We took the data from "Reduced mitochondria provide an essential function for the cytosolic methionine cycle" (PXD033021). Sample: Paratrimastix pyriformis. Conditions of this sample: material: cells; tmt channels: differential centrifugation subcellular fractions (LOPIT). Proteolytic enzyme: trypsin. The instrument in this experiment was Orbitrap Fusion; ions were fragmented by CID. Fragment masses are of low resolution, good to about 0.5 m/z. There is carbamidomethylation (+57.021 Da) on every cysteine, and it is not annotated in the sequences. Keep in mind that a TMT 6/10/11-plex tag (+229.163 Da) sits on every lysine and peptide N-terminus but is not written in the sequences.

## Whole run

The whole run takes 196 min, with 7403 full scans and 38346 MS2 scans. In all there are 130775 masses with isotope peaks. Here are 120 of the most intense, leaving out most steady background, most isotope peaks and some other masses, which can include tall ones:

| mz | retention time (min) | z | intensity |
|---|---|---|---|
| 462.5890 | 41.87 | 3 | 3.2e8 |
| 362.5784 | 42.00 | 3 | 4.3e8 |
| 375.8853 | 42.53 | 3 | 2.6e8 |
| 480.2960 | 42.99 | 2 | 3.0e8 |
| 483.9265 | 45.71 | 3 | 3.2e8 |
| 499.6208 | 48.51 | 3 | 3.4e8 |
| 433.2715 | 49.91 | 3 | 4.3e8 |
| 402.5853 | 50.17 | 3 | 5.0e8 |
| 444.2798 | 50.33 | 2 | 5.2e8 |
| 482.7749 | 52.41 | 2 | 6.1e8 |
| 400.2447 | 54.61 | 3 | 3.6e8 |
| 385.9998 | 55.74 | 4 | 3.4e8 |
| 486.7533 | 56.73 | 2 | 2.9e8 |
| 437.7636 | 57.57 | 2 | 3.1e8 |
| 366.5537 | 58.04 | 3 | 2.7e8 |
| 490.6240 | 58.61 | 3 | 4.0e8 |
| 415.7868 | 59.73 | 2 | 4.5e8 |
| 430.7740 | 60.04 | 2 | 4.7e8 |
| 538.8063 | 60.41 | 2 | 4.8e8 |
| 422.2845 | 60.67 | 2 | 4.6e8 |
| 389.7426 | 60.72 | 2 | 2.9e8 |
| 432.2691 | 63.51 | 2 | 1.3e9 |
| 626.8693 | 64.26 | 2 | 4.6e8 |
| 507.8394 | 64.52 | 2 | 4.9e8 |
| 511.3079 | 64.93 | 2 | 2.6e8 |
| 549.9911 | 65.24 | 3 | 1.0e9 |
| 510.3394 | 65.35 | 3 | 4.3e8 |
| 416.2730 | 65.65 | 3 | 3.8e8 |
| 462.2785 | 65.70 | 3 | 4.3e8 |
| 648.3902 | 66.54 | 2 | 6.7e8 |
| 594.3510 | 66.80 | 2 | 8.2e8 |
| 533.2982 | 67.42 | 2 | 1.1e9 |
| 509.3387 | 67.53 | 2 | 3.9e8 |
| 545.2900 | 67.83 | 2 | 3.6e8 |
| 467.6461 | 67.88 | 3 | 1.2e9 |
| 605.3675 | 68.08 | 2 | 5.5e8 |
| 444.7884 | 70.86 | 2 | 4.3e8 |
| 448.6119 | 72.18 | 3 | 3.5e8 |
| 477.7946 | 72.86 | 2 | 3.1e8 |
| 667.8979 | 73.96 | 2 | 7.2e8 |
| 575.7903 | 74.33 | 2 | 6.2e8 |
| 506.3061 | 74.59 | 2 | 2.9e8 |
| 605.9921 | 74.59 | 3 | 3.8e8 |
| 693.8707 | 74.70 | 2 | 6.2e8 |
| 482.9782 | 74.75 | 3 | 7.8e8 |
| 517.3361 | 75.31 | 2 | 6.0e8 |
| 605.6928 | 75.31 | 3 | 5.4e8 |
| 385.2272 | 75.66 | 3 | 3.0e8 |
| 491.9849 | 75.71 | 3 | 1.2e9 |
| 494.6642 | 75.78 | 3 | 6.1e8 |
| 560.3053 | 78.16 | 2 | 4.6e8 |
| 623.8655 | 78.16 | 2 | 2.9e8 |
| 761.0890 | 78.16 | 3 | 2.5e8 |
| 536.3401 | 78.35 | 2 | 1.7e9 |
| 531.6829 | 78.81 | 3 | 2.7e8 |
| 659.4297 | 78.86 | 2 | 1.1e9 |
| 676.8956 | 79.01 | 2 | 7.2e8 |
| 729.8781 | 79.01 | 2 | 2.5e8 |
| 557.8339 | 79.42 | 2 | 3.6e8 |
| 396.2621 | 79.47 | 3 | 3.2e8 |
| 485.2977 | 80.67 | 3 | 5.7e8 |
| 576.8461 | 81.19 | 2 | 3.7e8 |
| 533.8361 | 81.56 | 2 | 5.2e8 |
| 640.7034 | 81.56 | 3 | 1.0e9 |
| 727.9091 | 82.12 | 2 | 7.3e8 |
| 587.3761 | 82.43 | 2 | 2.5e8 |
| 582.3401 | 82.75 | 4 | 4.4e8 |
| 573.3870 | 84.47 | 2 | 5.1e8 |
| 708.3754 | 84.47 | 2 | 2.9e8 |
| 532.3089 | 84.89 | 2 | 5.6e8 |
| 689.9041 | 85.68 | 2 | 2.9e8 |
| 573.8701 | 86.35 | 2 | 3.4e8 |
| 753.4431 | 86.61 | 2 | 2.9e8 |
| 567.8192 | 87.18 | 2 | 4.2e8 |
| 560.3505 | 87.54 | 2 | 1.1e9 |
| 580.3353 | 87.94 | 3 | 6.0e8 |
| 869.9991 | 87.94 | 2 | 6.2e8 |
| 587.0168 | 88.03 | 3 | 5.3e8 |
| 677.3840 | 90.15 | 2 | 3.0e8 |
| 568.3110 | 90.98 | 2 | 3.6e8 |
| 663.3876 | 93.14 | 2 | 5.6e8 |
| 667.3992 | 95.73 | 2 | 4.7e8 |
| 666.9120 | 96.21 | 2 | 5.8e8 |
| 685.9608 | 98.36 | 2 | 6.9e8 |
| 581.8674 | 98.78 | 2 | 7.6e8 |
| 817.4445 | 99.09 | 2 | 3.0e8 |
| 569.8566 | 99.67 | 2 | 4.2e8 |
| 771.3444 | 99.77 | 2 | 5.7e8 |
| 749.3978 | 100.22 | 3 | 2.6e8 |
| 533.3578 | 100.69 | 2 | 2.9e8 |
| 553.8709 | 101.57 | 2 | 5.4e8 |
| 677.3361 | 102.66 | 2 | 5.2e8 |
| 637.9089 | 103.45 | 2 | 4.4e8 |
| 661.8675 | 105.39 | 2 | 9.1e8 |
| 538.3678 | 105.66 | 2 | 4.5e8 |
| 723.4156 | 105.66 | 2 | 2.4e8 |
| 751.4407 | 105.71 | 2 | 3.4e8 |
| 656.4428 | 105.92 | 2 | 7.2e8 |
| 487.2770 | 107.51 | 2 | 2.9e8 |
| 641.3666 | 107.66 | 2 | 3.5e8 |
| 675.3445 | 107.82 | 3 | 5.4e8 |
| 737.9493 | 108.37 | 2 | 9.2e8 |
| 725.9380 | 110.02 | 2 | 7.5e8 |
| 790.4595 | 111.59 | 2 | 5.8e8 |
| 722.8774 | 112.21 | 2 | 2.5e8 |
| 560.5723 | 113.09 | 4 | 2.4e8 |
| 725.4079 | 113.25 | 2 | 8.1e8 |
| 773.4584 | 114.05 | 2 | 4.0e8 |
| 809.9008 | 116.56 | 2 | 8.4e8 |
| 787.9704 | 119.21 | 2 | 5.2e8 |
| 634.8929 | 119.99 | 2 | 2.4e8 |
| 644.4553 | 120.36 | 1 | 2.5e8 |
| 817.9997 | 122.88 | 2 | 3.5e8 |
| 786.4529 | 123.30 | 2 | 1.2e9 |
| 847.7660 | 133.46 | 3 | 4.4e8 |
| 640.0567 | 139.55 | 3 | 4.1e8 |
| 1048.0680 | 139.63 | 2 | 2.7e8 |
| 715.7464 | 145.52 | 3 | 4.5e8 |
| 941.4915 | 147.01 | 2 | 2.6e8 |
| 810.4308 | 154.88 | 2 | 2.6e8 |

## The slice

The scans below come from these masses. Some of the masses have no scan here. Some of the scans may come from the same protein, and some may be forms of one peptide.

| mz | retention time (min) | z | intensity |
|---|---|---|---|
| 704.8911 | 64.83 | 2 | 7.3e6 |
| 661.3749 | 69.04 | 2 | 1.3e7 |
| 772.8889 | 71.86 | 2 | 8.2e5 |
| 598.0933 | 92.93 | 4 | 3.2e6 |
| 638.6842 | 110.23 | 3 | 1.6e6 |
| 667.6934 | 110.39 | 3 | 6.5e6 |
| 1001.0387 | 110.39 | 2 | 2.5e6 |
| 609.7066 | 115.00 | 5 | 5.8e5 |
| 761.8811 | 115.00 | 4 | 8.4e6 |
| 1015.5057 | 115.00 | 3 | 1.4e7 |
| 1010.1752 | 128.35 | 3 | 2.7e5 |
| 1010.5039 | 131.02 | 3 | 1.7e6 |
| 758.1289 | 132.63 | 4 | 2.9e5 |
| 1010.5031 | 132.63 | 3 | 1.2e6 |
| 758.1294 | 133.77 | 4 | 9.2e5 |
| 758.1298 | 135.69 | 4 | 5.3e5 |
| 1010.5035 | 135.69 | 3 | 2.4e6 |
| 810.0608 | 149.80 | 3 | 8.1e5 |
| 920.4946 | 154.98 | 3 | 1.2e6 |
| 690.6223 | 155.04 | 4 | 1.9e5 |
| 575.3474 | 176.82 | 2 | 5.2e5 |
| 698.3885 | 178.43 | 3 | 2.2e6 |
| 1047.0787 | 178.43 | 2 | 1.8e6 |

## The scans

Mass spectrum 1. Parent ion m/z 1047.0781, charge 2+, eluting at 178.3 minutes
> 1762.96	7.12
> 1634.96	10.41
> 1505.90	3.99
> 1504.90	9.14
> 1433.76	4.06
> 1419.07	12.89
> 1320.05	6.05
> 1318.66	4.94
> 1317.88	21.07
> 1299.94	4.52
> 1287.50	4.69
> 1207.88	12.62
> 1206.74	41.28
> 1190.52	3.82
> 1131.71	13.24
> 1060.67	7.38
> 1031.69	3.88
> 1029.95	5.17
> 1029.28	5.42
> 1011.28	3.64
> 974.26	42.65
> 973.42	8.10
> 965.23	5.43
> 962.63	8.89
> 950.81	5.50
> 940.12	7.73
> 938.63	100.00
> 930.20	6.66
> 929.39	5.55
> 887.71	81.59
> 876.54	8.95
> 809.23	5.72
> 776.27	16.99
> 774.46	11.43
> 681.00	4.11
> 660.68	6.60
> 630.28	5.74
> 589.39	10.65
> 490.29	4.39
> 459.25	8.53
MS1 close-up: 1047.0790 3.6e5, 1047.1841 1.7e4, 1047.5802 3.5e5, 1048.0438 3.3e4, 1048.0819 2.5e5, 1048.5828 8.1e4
Ion assignments:
* 459.25 = y4
* 776.27 = y7 +TSE
* 962.63 = y9 +SV
* 1206.74 = y11 +PF
* 1433.76 = y13 +NL
* 1504.90 = y14 +A
* 490.29 = b2 +LF
* 589.39 = b3 +V
* 660.68 = b4 +A
* 774.46 = b5 +N
* 887.71 = b6 +L
* 1131.71 = b8 +PF
* 1317.88 = b10 +SV
* 1419.07 = b11 +T
* 1634.96 = b13 +SE
* 1762.96 = b14 +Q
* 1299.94 = b10-H2O
* 1207.88 = y11 isotope
Peptide: LFVANLPFSVTSEQLAQ (0.99)
Source protein: Glycine-rich RNA binding protein (PAPYR_9071, A0ABQ8U990)

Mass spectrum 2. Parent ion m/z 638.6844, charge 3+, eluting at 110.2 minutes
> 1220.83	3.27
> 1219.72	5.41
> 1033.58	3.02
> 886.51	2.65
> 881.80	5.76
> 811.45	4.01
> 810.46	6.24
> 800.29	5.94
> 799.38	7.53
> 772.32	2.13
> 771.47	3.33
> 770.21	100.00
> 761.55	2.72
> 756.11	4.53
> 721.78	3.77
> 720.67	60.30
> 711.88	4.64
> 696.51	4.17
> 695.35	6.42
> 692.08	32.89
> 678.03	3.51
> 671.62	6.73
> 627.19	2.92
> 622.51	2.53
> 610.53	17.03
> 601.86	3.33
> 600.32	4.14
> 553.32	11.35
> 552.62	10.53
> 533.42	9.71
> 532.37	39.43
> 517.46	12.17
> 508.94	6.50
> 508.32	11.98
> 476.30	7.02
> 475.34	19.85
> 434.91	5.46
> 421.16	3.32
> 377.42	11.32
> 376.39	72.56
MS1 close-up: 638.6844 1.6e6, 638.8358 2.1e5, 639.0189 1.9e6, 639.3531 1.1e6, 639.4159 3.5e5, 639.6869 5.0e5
Ion assignments:
* 376.39 = y1 +K
* 475.34 = y2 +V
* 532.37 = y3 +G
* 695.35 = y4 +Y
* 810.46 = y5 +D
* 622.51 = y9^2
* 600.32 = b3 +EQL
* 799.38 = b5 +AQ
* 886.51 = b6 +S
* 1033.58 = b7 +F
* 517.46 = b7^2
* 552.62 = b8^2 +A
* 1219.72 = b9 +D
* 610.53 = b9^2
* 692.08 = b10^2 +Y
* 720.67 = b11^2 +G
* 770.21 = b12^2 +V
* 434.91 = b6-H2O^2
* 508.32 = b7-H2O^2
* 771.47 = a5
* 377.42 = y1 isotope
* 476.30 = y2 isotope
* 533.42 = y3 isotope
* 811.45 = y5 isotope
* 1220.83 = b9 isotope
Peptide: EQLAQSFADYGVK (0.99)
Source protein: Glycine-rich RNA binding protein (PAPYR_9071, A0ABQ8U990)

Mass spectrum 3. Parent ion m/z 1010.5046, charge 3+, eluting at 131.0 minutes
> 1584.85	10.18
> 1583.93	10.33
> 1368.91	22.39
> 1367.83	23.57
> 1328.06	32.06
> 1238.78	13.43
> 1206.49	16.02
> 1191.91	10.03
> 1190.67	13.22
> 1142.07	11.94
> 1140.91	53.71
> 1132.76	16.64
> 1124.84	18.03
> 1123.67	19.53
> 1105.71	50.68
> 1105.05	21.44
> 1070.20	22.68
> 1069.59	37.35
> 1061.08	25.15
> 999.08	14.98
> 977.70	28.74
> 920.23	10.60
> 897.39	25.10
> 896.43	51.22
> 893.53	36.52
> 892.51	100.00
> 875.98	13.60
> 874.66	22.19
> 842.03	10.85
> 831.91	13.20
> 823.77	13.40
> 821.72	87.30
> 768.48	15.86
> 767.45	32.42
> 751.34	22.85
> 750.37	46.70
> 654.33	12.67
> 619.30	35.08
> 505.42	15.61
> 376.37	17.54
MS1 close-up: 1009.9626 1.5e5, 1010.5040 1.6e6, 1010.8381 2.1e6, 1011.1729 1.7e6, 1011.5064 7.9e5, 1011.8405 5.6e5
Ion assignments:
* 376.37 = y1 +K
* 505.42 = y2 +E
* 619.30 = y3 +N
* 750.37 = y4 +M
* 821.72 = y5 +A
* 892.51 = y6 +A
* 1190.67 = y9 +NAI
* 831.91 = y13^2
* 654.33 = b4
* 767.45 = b5 +I
* 1123.67 = b8 +ELN
* 1238.78 = b9 +D
* 1367.83 = b10 +E
* 1583.93 = b12 +SQ(deam)
* 977.70 = b15^2 +QQN
* 1069.59 = b17^2 +AI
* 1105.05 = b18^2 +A
* 1140.91 = b19^2 +A
* 1206.49 = b20^2 +M
* 1328.06 = b22^2 +NE
* 896.43 = b6 or y14^2
* 751.34 = y4 isotope
* 768.48 = b5 isotope
* 893.53 = y6 isotope
* 1368.91 = b10 isotope
* 1584.85 = b12 isotope
Peptide: GYGFIELNDESQ(deam)QQNAIAAMNEK (0.40); alternatively GYGFIELNDESQQ(deam)QNAIAAMNEK (0.20); alternatively GYGFIELNDESQQQ(deam)NAIAAMNEK (0.20); alternatively GYGFIELNDESQQQN(deam)AIAAMNEK (0.15)
Source protein: Glycine-rich RNA binding protein (PAPYR_9071, A0ABQ8U990)

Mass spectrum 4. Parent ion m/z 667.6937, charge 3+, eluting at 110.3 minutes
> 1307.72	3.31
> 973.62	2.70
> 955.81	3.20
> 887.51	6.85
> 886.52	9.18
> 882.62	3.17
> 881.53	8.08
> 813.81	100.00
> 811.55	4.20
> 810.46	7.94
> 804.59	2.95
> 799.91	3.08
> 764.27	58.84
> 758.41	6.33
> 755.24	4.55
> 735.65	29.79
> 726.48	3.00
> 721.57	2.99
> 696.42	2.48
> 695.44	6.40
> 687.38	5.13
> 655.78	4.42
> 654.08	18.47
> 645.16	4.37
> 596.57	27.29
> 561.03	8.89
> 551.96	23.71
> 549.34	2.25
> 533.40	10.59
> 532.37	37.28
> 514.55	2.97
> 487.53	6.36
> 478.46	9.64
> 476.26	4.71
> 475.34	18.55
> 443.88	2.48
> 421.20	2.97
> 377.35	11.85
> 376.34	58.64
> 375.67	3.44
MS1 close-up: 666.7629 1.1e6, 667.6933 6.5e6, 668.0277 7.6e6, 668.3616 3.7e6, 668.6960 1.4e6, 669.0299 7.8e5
Relative to scan 2, this peptide measures about 87.03 Da heavier. Shared peaks include that scan's y1, y2, y3, y4 and y5. Moved by the same mass, divided by the ion's charge: scan 2's b3 to 687.38 (b4 here), b5 to 886.52 (b6 here), b6 to 973.62 (b7 here), b7^2 to 561.03 (b8^2 here), b8^2 to 596.57 (b9^2 here).
Ion assignments:
* 376.34 = y1 +K
* 475.34 = y2 +V
* 532.37 = y3 +G
* 695.44 = y4 +Y
* 810.46 = y5 +D
* 881.53 = y6 +A
* 687.38 = b4
* 758.41 = b5 +A
* 886.52 = b6 +Q
* 973.62 = b7 +S
* 561.03 = b8^2 +F
* 596.57 = b9^2 +A
* 654.08 = b10^2 +D
* 735.65 = b11^2 +Y
* 764.27 = b12^2 +G
* 813.81 = b13^2 +V
* 549.34 = y8-H2O^2
* 478.46 = b7-H2O^2
* 551.96 = b8-H2O^2
* 726.48 = b11-H2O^2
* 804.59 = b13-H2O^2
* 377.35 = y1 isotope
* 476.26 = y2 isotope
* 533.40 = y3 isotope
* 696.42 = y4 isotope
* 811.55 = y5 isotope
* 882.62 = y6 isotope
Peptide: SEQLAQSFADYGVK (0.99)
Source protein: Glycine-rich RNA binding protein (PAPYR_9071, A0ABQ8U990)

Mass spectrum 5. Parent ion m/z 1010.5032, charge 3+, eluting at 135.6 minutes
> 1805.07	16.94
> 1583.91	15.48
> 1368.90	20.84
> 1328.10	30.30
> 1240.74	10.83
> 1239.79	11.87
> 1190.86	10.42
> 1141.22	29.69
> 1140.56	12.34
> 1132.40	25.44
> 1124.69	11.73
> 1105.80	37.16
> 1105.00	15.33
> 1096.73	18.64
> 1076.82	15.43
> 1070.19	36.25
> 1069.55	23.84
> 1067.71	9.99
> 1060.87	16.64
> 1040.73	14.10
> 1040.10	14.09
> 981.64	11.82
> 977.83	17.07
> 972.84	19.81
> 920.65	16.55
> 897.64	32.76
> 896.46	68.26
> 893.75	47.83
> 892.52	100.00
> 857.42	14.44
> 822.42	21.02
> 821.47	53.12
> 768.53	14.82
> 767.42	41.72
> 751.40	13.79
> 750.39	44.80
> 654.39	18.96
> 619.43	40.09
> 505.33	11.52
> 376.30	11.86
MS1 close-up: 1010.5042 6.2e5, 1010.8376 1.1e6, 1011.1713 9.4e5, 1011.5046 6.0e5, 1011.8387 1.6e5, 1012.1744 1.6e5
Ion assignments:
* 376.30 = y1 +K
* 505.33 = y2 +E
* 619.43 = y3 +N
* 750.39 = y4 +M
* 821.47 = y5 +A
* 892.52 = y6 +A
* 1076.82 = y8 +AI
* 1190.86 = y9 +N
* 1067.71 = y17^2
* 1132.40 = y18^2 +E
* 654.39 = b4
* 767.42 = b5 +I
* 1124.69 = b8 +ELN(deam)
* 1239.79 = b9 +D
* 1583.91 = b12 +ESQ
* 920.65 = b14^2 +QQ
* 977.83 = b15^2 +N
* 1069.55 = b17^2 +AI
* 1105.00 = b18^2 +A
* 1140.56 = b19^2 +A
* 1328.10 = b22^2 +MNE
* 981.64 = a7
* 751.40 = y4 isotope
* 768.53 = b5 isotope
* 822.42 = y5 isotope
* 1240.74 = b9 isotope
Peptide: GYGFIELN(deam)DESQQQNAIAAMNEK (0.90)
Source protein: Glycine-rich RNA binding protein (PAPYR_9071, A0ABQ8U990)

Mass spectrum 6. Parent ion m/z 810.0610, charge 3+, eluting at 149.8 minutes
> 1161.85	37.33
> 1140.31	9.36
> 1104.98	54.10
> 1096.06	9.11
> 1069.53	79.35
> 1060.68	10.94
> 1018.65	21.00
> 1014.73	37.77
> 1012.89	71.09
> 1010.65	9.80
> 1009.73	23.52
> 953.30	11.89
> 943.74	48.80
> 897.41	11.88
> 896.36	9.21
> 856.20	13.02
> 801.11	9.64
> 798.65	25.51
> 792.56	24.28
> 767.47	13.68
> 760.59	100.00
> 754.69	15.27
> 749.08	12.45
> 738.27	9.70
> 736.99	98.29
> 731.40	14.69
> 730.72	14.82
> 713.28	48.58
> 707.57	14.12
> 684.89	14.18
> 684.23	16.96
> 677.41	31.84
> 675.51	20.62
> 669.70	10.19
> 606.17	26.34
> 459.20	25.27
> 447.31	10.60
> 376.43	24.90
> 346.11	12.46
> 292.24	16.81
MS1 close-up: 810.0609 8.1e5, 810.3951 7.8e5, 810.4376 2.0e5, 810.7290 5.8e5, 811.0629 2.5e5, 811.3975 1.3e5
Compared with scan 5, this peptide measures about 601.33 Da lighter. Recurring here: that scan's b5, b18^2 and b19^2.
Ion assignments:
* 292.24 = y3 +AAM
* 767.47 = b5
* 896.36 = b6 +E
* 1009.73 = b7 +L
* 684.23 = b10^2 +NDE
* 856.20 = b13^2 +SQQ
* 1012.89 = b16^2 +QNA
* 1104.98 = b18^2 +IA
* 1140.31 = b19^2 +A
* 675.51 = b10-H2O^2
* 1010.65 = b7 isotope
Peptide: GYGFIELNDESQQQNAIAAM (0.60)
Source protein: Glycine-rich RNA binding protein (PAPYR_9071, A0ABQ8U990), if the peptide is right

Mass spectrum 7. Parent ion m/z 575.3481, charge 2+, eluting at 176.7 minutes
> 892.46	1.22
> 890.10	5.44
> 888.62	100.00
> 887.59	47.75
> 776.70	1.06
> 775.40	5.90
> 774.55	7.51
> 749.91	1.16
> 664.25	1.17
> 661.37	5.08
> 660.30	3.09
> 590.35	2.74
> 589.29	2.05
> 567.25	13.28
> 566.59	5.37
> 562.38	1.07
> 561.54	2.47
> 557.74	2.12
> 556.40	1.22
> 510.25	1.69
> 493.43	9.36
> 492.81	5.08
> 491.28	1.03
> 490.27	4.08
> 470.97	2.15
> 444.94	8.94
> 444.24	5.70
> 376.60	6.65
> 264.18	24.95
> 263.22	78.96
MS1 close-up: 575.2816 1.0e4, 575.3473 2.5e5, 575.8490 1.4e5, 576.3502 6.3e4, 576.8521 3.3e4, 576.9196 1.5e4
Compared with scan 1, this peptide measures about 943.46 Da lighter. Recurring here: that scan's b3, b5 and b6. Shifted by that mass: that scan's y11 to 263.22 (y2 here).
Ion assignments:
* 263.22 = y2 +PF
* 589.29 = b3 +LFV
* 774.55 = b5 +AN
* 887.59 = b6 +L
* 566.59 = prec-H2O^2
* 567.25 = prec-NH3^2
Peptide: LFVANLPF (0.98)
Source protein: Glycine-rich RNA binding protein (PAPYR_9071, A0ABQ8U990)

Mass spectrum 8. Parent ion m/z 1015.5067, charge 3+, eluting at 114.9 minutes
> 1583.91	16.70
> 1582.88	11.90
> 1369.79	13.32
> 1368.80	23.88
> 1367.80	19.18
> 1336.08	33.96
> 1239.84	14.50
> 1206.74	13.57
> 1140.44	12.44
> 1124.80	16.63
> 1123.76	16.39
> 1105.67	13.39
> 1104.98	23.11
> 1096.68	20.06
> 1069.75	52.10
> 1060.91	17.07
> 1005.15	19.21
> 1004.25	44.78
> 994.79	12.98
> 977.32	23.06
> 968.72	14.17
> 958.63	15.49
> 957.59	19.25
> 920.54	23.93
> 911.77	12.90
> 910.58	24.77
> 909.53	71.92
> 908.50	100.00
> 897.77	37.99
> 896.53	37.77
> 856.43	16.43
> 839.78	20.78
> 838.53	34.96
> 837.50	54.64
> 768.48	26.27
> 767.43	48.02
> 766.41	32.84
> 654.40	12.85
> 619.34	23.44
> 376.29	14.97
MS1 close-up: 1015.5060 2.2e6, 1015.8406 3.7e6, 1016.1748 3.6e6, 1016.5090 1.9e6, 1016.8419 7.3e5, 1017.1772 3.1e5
Compared with scan 5, this peptide measures about 15.01 Da heavier. Recurring here: that scan's b4, b5, b18^2, b19^2, y1 and y3.
Ion assignments:
* 376.29 = y1 +K
* 619.34 = y3 +NE
* 766.41 = y4 +M(ox)
* 837.50 = y5 +A
* 908.50 = y6 +A
* 1206.74 = y9 +NAI
* 654.40 = b4
* 767.43 = b5 +I
* 896.53 = b6 +E
* 1123.76 = b8 +LN
* 1367.80 = b10 +DE
* 1582.88 = b12 +SQ
* 977.32 = b15^2 +QQN
* 1104.98 = b18^2 +AIA
* 1140.44 = b19^2 +A
* 1105.67 = b8-H2O
* 768.48 = b5 isotope
* 838.53 = y5 isotope
* 909.53 = y6 isotope
Peptide: GYGFIELNDESQQQNAIAAM(ox)NEK (0.99)
Source protein: Glycine-rich RNA binding protein (PAPYR_9071, A0ABQ8U990)

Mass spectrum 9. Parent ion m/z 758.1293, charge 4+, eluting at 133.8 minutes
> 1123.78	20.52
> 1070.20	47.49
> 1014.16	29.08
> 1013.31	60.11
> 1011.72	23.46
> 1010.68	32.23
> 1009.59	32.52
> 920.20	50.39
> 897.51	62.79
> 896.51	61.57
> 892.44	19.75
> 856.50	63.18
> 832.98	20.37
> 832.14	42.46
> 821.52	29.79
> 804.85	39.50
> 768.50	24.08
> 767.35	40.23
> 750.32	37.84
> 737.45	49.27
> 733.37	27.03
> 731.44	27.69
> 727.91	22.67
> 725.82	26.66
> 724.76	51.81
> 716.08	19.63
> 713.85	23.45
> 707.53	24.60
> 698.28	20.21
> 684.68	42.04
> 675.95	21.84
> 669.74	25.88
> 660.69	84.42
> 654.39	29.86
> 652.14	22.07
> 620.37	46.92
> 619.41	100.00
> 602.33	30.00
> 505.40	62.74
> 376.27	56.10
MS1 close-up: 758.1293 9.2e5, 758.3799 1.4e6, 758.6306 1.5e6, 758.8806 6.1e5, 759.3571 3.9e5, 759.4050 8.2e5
Ion assignments:
* 376.27 = y1 +K
* 505.40 = y2 +E
* 619.41 = y3 +N
* 750.32 = y4 +M
* 821.52 = y5 +A
* 892.44 = y6 +A
* 654.39 = b4
* 767.35 = b5 +I
* 896.51 = b6 +E
* 1009.59 = b7 +L
* 856.50 = b13^2
* 1013.31 = b16^2 +QNA
* 733.37 = y4-NH3
* 620.37 = y3 isotope
* 768.50 = b5 isotope
Peptide: GYGFIELN(deam)DESQQQNAIAAMNEK (0.30); alternatively GYGFIELNDESQQ(deam)QNAIAAMNEK (0.20); alternatively GYGFIELNDESQ(deam)QQNAIAAMNEK (0.20); alternatively GYGFIELNDESQQQN(deam)AIAAMNEK (0.05)
Source protein: Glycine-rich RNA binding protein (PAPYR_9071, A0ABQ8U990), if the peptide is right

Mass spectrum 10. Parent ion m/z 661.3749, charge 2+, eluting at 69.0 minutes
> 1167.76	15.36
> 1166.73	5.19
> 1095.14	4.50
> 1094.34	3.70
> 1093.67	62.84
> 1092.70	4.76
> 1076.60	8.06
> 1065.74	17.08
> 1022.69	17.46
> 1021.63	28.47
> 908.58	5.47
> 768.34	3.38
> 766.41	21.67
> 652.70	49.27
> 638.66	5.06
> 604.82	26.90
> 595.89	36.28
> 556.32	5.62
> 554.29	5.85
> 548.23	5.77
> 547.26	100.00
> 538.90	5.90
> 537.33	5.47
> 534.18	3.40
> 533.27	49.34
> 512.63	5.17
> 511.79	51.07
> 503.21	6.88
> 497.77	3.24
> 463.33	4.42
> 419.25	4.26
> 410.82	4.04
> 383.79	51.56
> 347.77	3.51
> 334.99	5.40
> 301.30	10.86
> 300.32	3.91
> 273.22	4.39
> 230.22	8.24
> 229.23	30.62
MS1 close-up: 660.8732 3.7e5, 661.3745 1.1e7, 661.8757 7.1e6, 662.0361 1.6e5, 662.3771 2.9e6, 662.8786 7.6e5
Ion assignments:
* 229.23 = y2 +PL
* 300.32 = y3 +A
* 556.32 = y6 +AAN
* 768.34 = y8 +PD
* 1021.63 = y10 +PR
* 301.30 = b1 +A
* 554.29 = b3 +PR
* 766.41 = b5 +PD
* 383.79 = b5^2
* 908.58 = b7 +AA
* 1093.67 = b9 +NA
* 547.26 = b9^2
* 595.89 = b10^2 +P
* 537.33 = b3-NH3
* 1076.60 = b9-NH3
* 273.22 = a1
* 1065.74 = a9
* 652.70 = prec-H2O^2
Peptide: APRPDAANAPL (0.99)
Source protein: Glycine-rich RNA binding protein (PAPYR_9071, A0ABQ8U990)

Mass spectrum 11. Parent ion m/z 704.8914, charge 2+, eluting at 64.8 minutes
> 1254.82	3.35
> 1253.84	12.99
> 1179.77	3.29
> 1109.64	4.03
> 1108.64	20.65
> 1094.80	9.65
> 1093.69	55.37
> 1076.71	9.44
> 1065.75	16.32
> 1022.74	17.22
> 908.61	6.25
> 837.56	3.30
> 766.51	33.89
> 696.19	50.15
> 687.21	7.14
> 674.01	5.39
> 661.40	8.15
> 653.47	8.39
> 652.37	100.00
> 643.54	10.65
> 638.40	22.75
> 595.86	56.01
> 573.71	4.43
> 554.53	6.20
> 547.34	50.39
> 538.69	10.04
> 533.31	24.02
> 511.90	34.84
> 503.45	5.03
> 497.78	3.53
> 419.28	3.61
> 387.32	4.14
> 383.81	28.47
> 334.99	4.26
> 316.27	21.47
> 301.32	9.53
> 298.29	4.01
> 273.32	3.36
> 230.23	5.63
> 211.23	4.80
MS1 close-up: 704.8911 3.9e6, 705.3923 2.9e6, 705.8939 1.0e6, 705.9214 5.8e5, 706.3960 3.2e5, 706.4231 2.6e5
Relative to scan 10, the neutral mass is about 87.03 Da heavier. Recurring here: that scan's b1, b3, b5, b7, b9, b9^2 and b10^2. Shifted by that mass: that scan's y2 to 316.27 (y3 here), y3 to 387.32 (y4 here), y6 to 643.54 (y7 here), y10 to 1108.64 (y11 here).
Ion assignments:
* 316.27 = y3 +PLS
* 387.32 = y4 +A
* 643.54 = y7 +AAN
* 1108.64 = y11
* 301.32 = b1 +A
* 554.53 = b3 +PR
* 766.51 = b5 +PD
* 908.61 = b7 +AA
* 1022.74 = b8 +N
* 511.90 = b8^2
* 1093.69 = b9 +A
* 547.34 = b9^2
* 595.86 = b10^2 +P
* 652.37 = b11^2 +L
* 298.29 = y3-H2O
* 1076.71 = b9-NH3
* 273.32 = a1
* 1065.75 = a9
* 696.19 = prec-H2O^2
* 1094.80 = b9 isotope
* 1109.64 = y11 isotope
Peptide: APRPDAANAPLS (0.99)
Source protein: Glycine-rich RNA binding protein (PAPYR_9071, A0ABQ8U990)

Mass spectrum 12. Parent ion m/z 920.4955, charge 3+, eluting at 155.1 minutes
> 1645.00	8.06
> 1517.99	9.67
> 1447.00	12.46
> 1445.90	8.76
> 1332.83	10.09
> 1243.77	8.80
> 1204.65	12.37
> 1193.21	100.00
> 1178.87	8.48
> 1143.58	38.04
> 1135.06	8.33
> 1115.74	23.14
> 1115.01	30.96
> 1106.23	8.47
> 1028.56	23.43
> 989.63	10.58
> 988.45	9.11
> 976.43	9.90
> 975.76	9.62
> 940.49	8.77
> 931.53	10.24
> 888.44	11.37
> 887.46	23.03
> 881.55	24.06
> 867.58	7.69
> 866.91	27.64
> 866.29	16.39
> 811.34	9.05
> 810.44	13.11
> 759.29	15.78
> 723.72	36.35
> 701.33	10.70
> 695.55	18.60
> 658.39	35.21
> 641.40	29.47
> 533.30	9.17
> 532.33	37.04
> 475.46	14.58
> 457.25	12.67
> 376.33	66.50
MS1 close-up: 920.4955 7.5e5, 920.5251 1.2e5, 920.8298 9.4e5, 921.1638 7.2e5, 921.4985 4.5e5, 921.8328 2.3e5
Compared with scan 4, the neutral mass is about 758.41 Da heavier. The peaks in common include scan 4's y1, y2, y3, y4, y5 and y6. Shifted by that mass, divided by the ion's charge: that scan's b4 to 1445.90 (b11 here), b6 to 1645.00 (b13 here), b8^2 to 940.49 (b15^2 here), b9^2 to 975.76 (b16^2 here), b11^2 to 1115.01 (b18^2 here).
Ion assignments:
* 376.33 = y1 +K
* 475.46 = y2 +V
* 532.33 = y3 +G
* 695.55 = y4 +Y
* 810.44 = y5 +D
* 881.55 = y6 +A
* 1028.56 = y7 +F
* 1115.74 = y8 +S
* 1243.77 = y9 +Q
* 457.25 = b2 +NL
* 701.33 = b4 +PF
* 887.46 = b6 +SV
* 988.45 = b7 +T
* 1204.65 = b9 +SE
* 1332.83 = b10 +Q
* 1445.90 = b11 +L
* 723.72 = b11^2
* 759.29 = b12^2 +A
* 1645.00 = b13 +Q
* 866.91 = b14^2 +S
* 940.49 = b15^2 +F
* 975.76 = b16^2 +A
* 1115.01 = b18^2 +DY
* 533.30 = y3 isotope
* 888.44 = b6 isotope
Peptide: NLPFSVTSEQLAQSFADYGVK (0.99)
Source protein: Glycine-rich RNA binding protein (PAPYR_9071, A0ABQ8U990)

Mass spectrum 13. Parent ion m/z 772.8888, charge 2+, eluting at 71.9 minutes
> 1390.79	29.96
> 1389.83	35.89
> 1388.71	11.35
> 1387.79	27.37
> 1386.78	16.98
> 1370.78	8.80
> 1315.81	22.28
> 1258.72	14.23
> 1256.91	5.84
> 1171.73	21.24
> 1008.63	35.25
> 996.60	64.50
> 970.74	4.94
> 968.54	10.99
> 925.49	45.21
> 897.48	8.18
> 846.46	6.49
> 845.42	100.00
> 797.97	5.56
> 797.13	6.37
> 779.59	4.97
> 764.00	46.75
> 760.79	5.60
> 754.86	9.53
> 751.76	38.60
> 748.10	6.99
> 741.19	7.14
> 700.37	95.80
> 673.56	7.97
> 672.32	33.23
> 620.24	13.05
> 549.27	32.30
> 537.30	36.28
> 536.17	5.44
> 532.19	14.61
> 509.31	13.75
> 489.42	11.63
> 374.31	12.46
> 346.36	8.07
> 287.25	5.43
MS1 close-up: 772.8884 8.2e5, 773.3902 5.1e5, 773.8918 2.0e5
Ion assignments:
* 549.27 = y5
* 620.24 = y6 +A
* 845.42 = y8 +PQ
* 1008.63 = y9 +Y
* 1171.73 = y10 +Y
* 1258.72 = y11 +S
* 287.25 = b1 +G
* 374.31 = b2 +S
* 537.30 = b3 +Y
* 700.37 = b4 +Y
* 925.49 = b6 +PQ
* 996.60 = b7 +A
* 1256.91 = b9 +PY
* 1370.78 = b11 +GG
* 532.19 = y5-NH3
* 779.59 = b5-H2O
* 346.36 = a2
* 509.31 = a3
* 672.32 = a4
* 897.48 = a6
* 968.54 = a7
* 764.00 = prec-H2O^2
* 846.46 = y8 isotope
Peptide: GSYYPQAPYGGR (0.99)
Source protein: Glycine-rich RNA binding protein (PAPYR_9071, A0ABQ8U990)

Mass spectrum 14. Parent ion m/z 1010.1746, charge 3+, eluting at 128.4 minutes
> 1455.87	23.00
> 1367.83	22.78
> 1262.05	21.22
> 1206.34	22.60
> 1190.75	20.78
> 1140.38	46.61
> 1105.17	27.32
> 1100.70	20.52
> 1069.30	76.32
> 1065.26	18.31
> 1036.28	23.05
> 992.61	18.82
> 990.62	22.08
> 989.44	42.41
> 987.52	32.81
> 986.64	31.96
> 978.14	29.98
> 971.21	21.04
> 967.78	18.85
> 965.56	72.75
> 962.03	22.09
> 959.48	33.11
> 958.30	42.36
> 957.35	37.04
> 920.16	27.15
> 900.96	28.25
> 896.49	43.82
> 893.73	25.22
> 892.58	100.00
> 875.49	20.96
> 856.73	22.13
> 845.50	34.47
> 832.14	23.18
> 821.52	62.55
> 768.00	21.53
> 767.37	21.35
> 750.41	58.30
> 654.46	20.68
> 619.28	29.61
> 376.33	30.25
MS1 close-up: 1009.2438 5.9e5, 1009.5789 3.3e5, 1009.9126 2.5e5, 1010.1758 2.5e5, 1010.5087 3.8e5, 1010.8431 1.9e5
Compared with scan 5, the neutral mass is about 0.99 Da lighter. Recurring here: scan 5's b17^2, b19^2, y1, y3, y4, y5, y6 and y9.
Ion assignments:
* 376.33 = y1 +K
* 619.28 = y3 +NE
* 750.41 = y4 +M
* 821.52 = y5 +A
* 892.58 = y6 +A
* 1190.75 = y9 +NAI
* 1262.05 = y20^2
* 654.46 = b4
* 767.37 = b5 +I
* 896.49 = b6 +E
* 1367.83 = b10
* 920.16 = b14^2
* 1069.30 = b17^2 +NAI
* 1140.38 = b19^2 +AA
* 875.49 = y6-NH3
* 992.61 = b7-NH3
* 893.73 = y6 isotope
Peptide: GYGFIELNDESQQQNAIAAMNEK (0.99)
Source protein: Glycine-rich RNA binding protein (PAPYR_9071, A0ABQ8U990)

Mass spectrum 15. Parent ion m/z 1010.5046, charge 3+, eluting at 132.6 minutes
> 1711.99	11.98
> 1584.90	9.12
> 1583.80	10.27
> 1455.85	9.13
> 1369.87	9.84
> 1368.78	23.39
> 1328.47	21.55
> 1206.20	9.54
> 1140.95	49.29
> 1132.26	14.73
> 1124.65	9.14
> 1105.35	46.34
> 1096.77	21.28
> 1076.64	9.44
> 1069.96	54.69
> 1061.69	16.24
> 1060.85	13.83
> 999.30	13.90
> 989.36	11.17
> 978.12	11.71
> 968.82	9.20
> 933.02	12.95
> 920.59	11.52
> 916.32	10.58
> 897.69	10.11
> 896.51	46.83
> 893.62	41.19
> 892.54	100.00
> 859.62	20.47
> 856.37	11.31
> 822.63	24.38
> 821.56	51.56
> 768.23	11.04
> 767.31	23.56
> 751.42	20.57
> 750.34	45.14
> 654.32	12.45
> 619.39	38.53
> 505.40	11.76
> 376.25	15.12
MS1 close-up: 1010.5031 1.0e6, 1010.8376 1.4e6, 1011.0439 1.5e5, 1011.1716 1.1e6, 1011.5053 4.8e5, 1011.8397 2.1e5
Same precursor as scan 5, but 3 min earlier. The peaks in common include that scan's y1, y2, y3, y4, y5, y6, y8 and y18^2.
Ion assignments:
* 376.25 = y1 +K
* 505.40 = y2 +E
* 619.39 = y3 +N
* 750.34 = y4 +M
* 821.56 = y5 +A
* 892.54 = y6 +A
* 1076.64 = y8 +AI
* 1132.26 = y18^2
* 654.32 = b4
* 767.31 = b5 +I
* 896.51 = b6 +E
* 1124.65 = b8 +LN(deam)
* 1368.78 = b10 +DE
* 1455.85 = b11 +S
* 1583.80 = b12 +Q
* 1711.99 = b13 +Q
* 856.37 = b13^2
* 920.59 = b14^2 +Q
* 1069.96 = b17^2 +NAI
* 1105.35 = b18^2 +A
* 1140.95 = b19^2 +A
* 1206.20 = b20^2 +M
* 968.82 = b15-H2O^2
* 1060.85 = b17-H2O^2
* 751.42 = y4 isotope
* 768.23 = b5 isotope
* 822.63 = y5 isotope
* 893.62 = y6 isotope
* 897.69 = b6 isotope
* 1369.87 = b10 isotope
* 1584.90 = b12 isotope
Peptide: GYGFIELN(deam)DESQQQNAIAAMNEK (0.90)
Source protein: Glycine-rich RNA binding protein (PAPYR_9071, A0ABQ8U990)

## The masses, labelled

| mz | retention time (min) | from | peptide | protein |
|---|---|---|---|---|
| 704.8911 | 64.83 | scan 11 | APRPDAANAPLS | Glycine-rich RNA binding protein (A0ABQ8U990) |
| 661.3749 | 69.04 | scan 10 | APRPDAANAPL | Glycine-rich RNA binding protein (A0ABQ8U990) |
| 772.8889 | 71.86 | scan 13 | GSYYPQAPYGGR | Glycine-rich RNA binding protein (A0ABQ8U990) |
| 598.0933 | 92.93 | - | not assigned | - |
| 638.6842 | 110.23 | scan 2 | EQLAQSFADYGVK | Glycine-rich RNA binding protein (A0ABQ8U990) |
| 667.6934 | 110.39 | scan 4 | SEQLAQSFADYGVK | Glycine-rich RNA binding protein (A0ABQ8U990) |
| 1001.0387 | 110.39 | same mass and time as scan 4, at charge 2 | SEQLAQSFADYGVK | Glycine-rich RNA binding protein (A0ABQ8U990) |
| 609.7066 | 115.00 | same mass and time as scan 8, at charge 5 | GYGFIELNDESQQQNAIAAM(ox)NEK | Glycine-rich RNA binding protein (A0ABQ8U990) |
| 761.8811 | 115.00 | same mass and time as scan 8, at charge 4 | GYGFIELNDESQQQNAIAAM(ox)NEK | Glycine-rich RNA binding protein (A0ABQ8U990) |
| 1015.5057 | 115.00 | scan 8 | GYGFIELNDESQQQNAIAAM(ox)NEK | Glycine-rich RNA binding protein (A0ABQ8U990) |
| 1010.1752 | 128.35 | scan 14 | GYGFIELNDESQQQNAIAAMNEK | Glycine-rich RNA binding protein (A0ABQ8U990) |
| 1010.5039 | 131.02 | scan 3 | GYGFIELNDESQ(deam)QQNAIAAMNEK (site uncertain) | Glycine-rich RNA binding protein (A0ABQ8U990) |
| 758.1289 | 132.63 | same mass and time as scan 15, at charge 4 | GYGFIELN(deam)DESQQQNAIAAMNEK | Glycine-rich RNA binding protein (A0ABQ8U990) |
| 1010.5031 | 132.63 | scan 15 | GYGFIELN(deam)DESQQQNAIAAMNEK | Glycine-rich RNA binding protein (A0ABQ8U990) |
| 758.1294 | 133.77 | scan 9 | GYGFIELN(deam)DESQQQNAIAAMNEK (only a guess) | Glycine-rich RNA binding protein (A0ABQ8U990), if the peptide is right |
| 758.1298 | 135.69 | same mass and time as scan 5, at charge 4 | GYGFIELN(deam)DESQQQNAIAAMNEK | Glycine-rich RNA binding protein (A0ABQ8U990) |
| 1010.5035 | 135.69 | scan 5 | GYGFIELN(deam)DESQQQNAIAAMNEK | Glycine-rich RNA binding protein (A0ABQ8U990) |
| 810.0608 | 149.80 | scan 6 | GYGFIELNDESQQQNAIAAM (uncertain) | Glycine-rich RNA binding protein (A0ABQ8U990), if the peptide is right |
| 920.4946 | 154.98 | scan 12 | NLPFSVTSEQLAQSFADYGVK | Glycine-rich RNA binding protein (A0ABQ8U990) |
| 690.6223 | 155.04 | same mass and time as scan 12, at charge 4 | NLPFSVTSEQLAQSFADYGVK | Glycine-rich RNA binding protein (A0ABQ8U990) |
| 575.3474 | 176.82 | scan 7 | LFVANLPF | Glycine-rich RNA binding protein (A0ABQ8U990) |
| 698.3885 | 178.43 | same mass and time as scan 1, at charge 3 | LFVANLPFSVTSEQLAQ | Glycine-rich RNA binding protein (A0ABQ8U990) |
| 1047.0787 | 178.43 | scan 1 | LFVANLPFSVTSEQLAQ | Glycine-rich RNA binding protein (A0ABQ8U990) |

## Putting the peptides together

- Scans 1, 2, 3, 4, 5, 7, 8, 10, 11, 12, 13, 14 and 15: 9 peptides of Glycine-rich RNA binding protein (PAPYR_9071, A0ABQ8U990). These scans cover residues 416-427, 437-448, 452-476 and 491-513 of its 547 residues. Scans 6 and 9 may belong here too.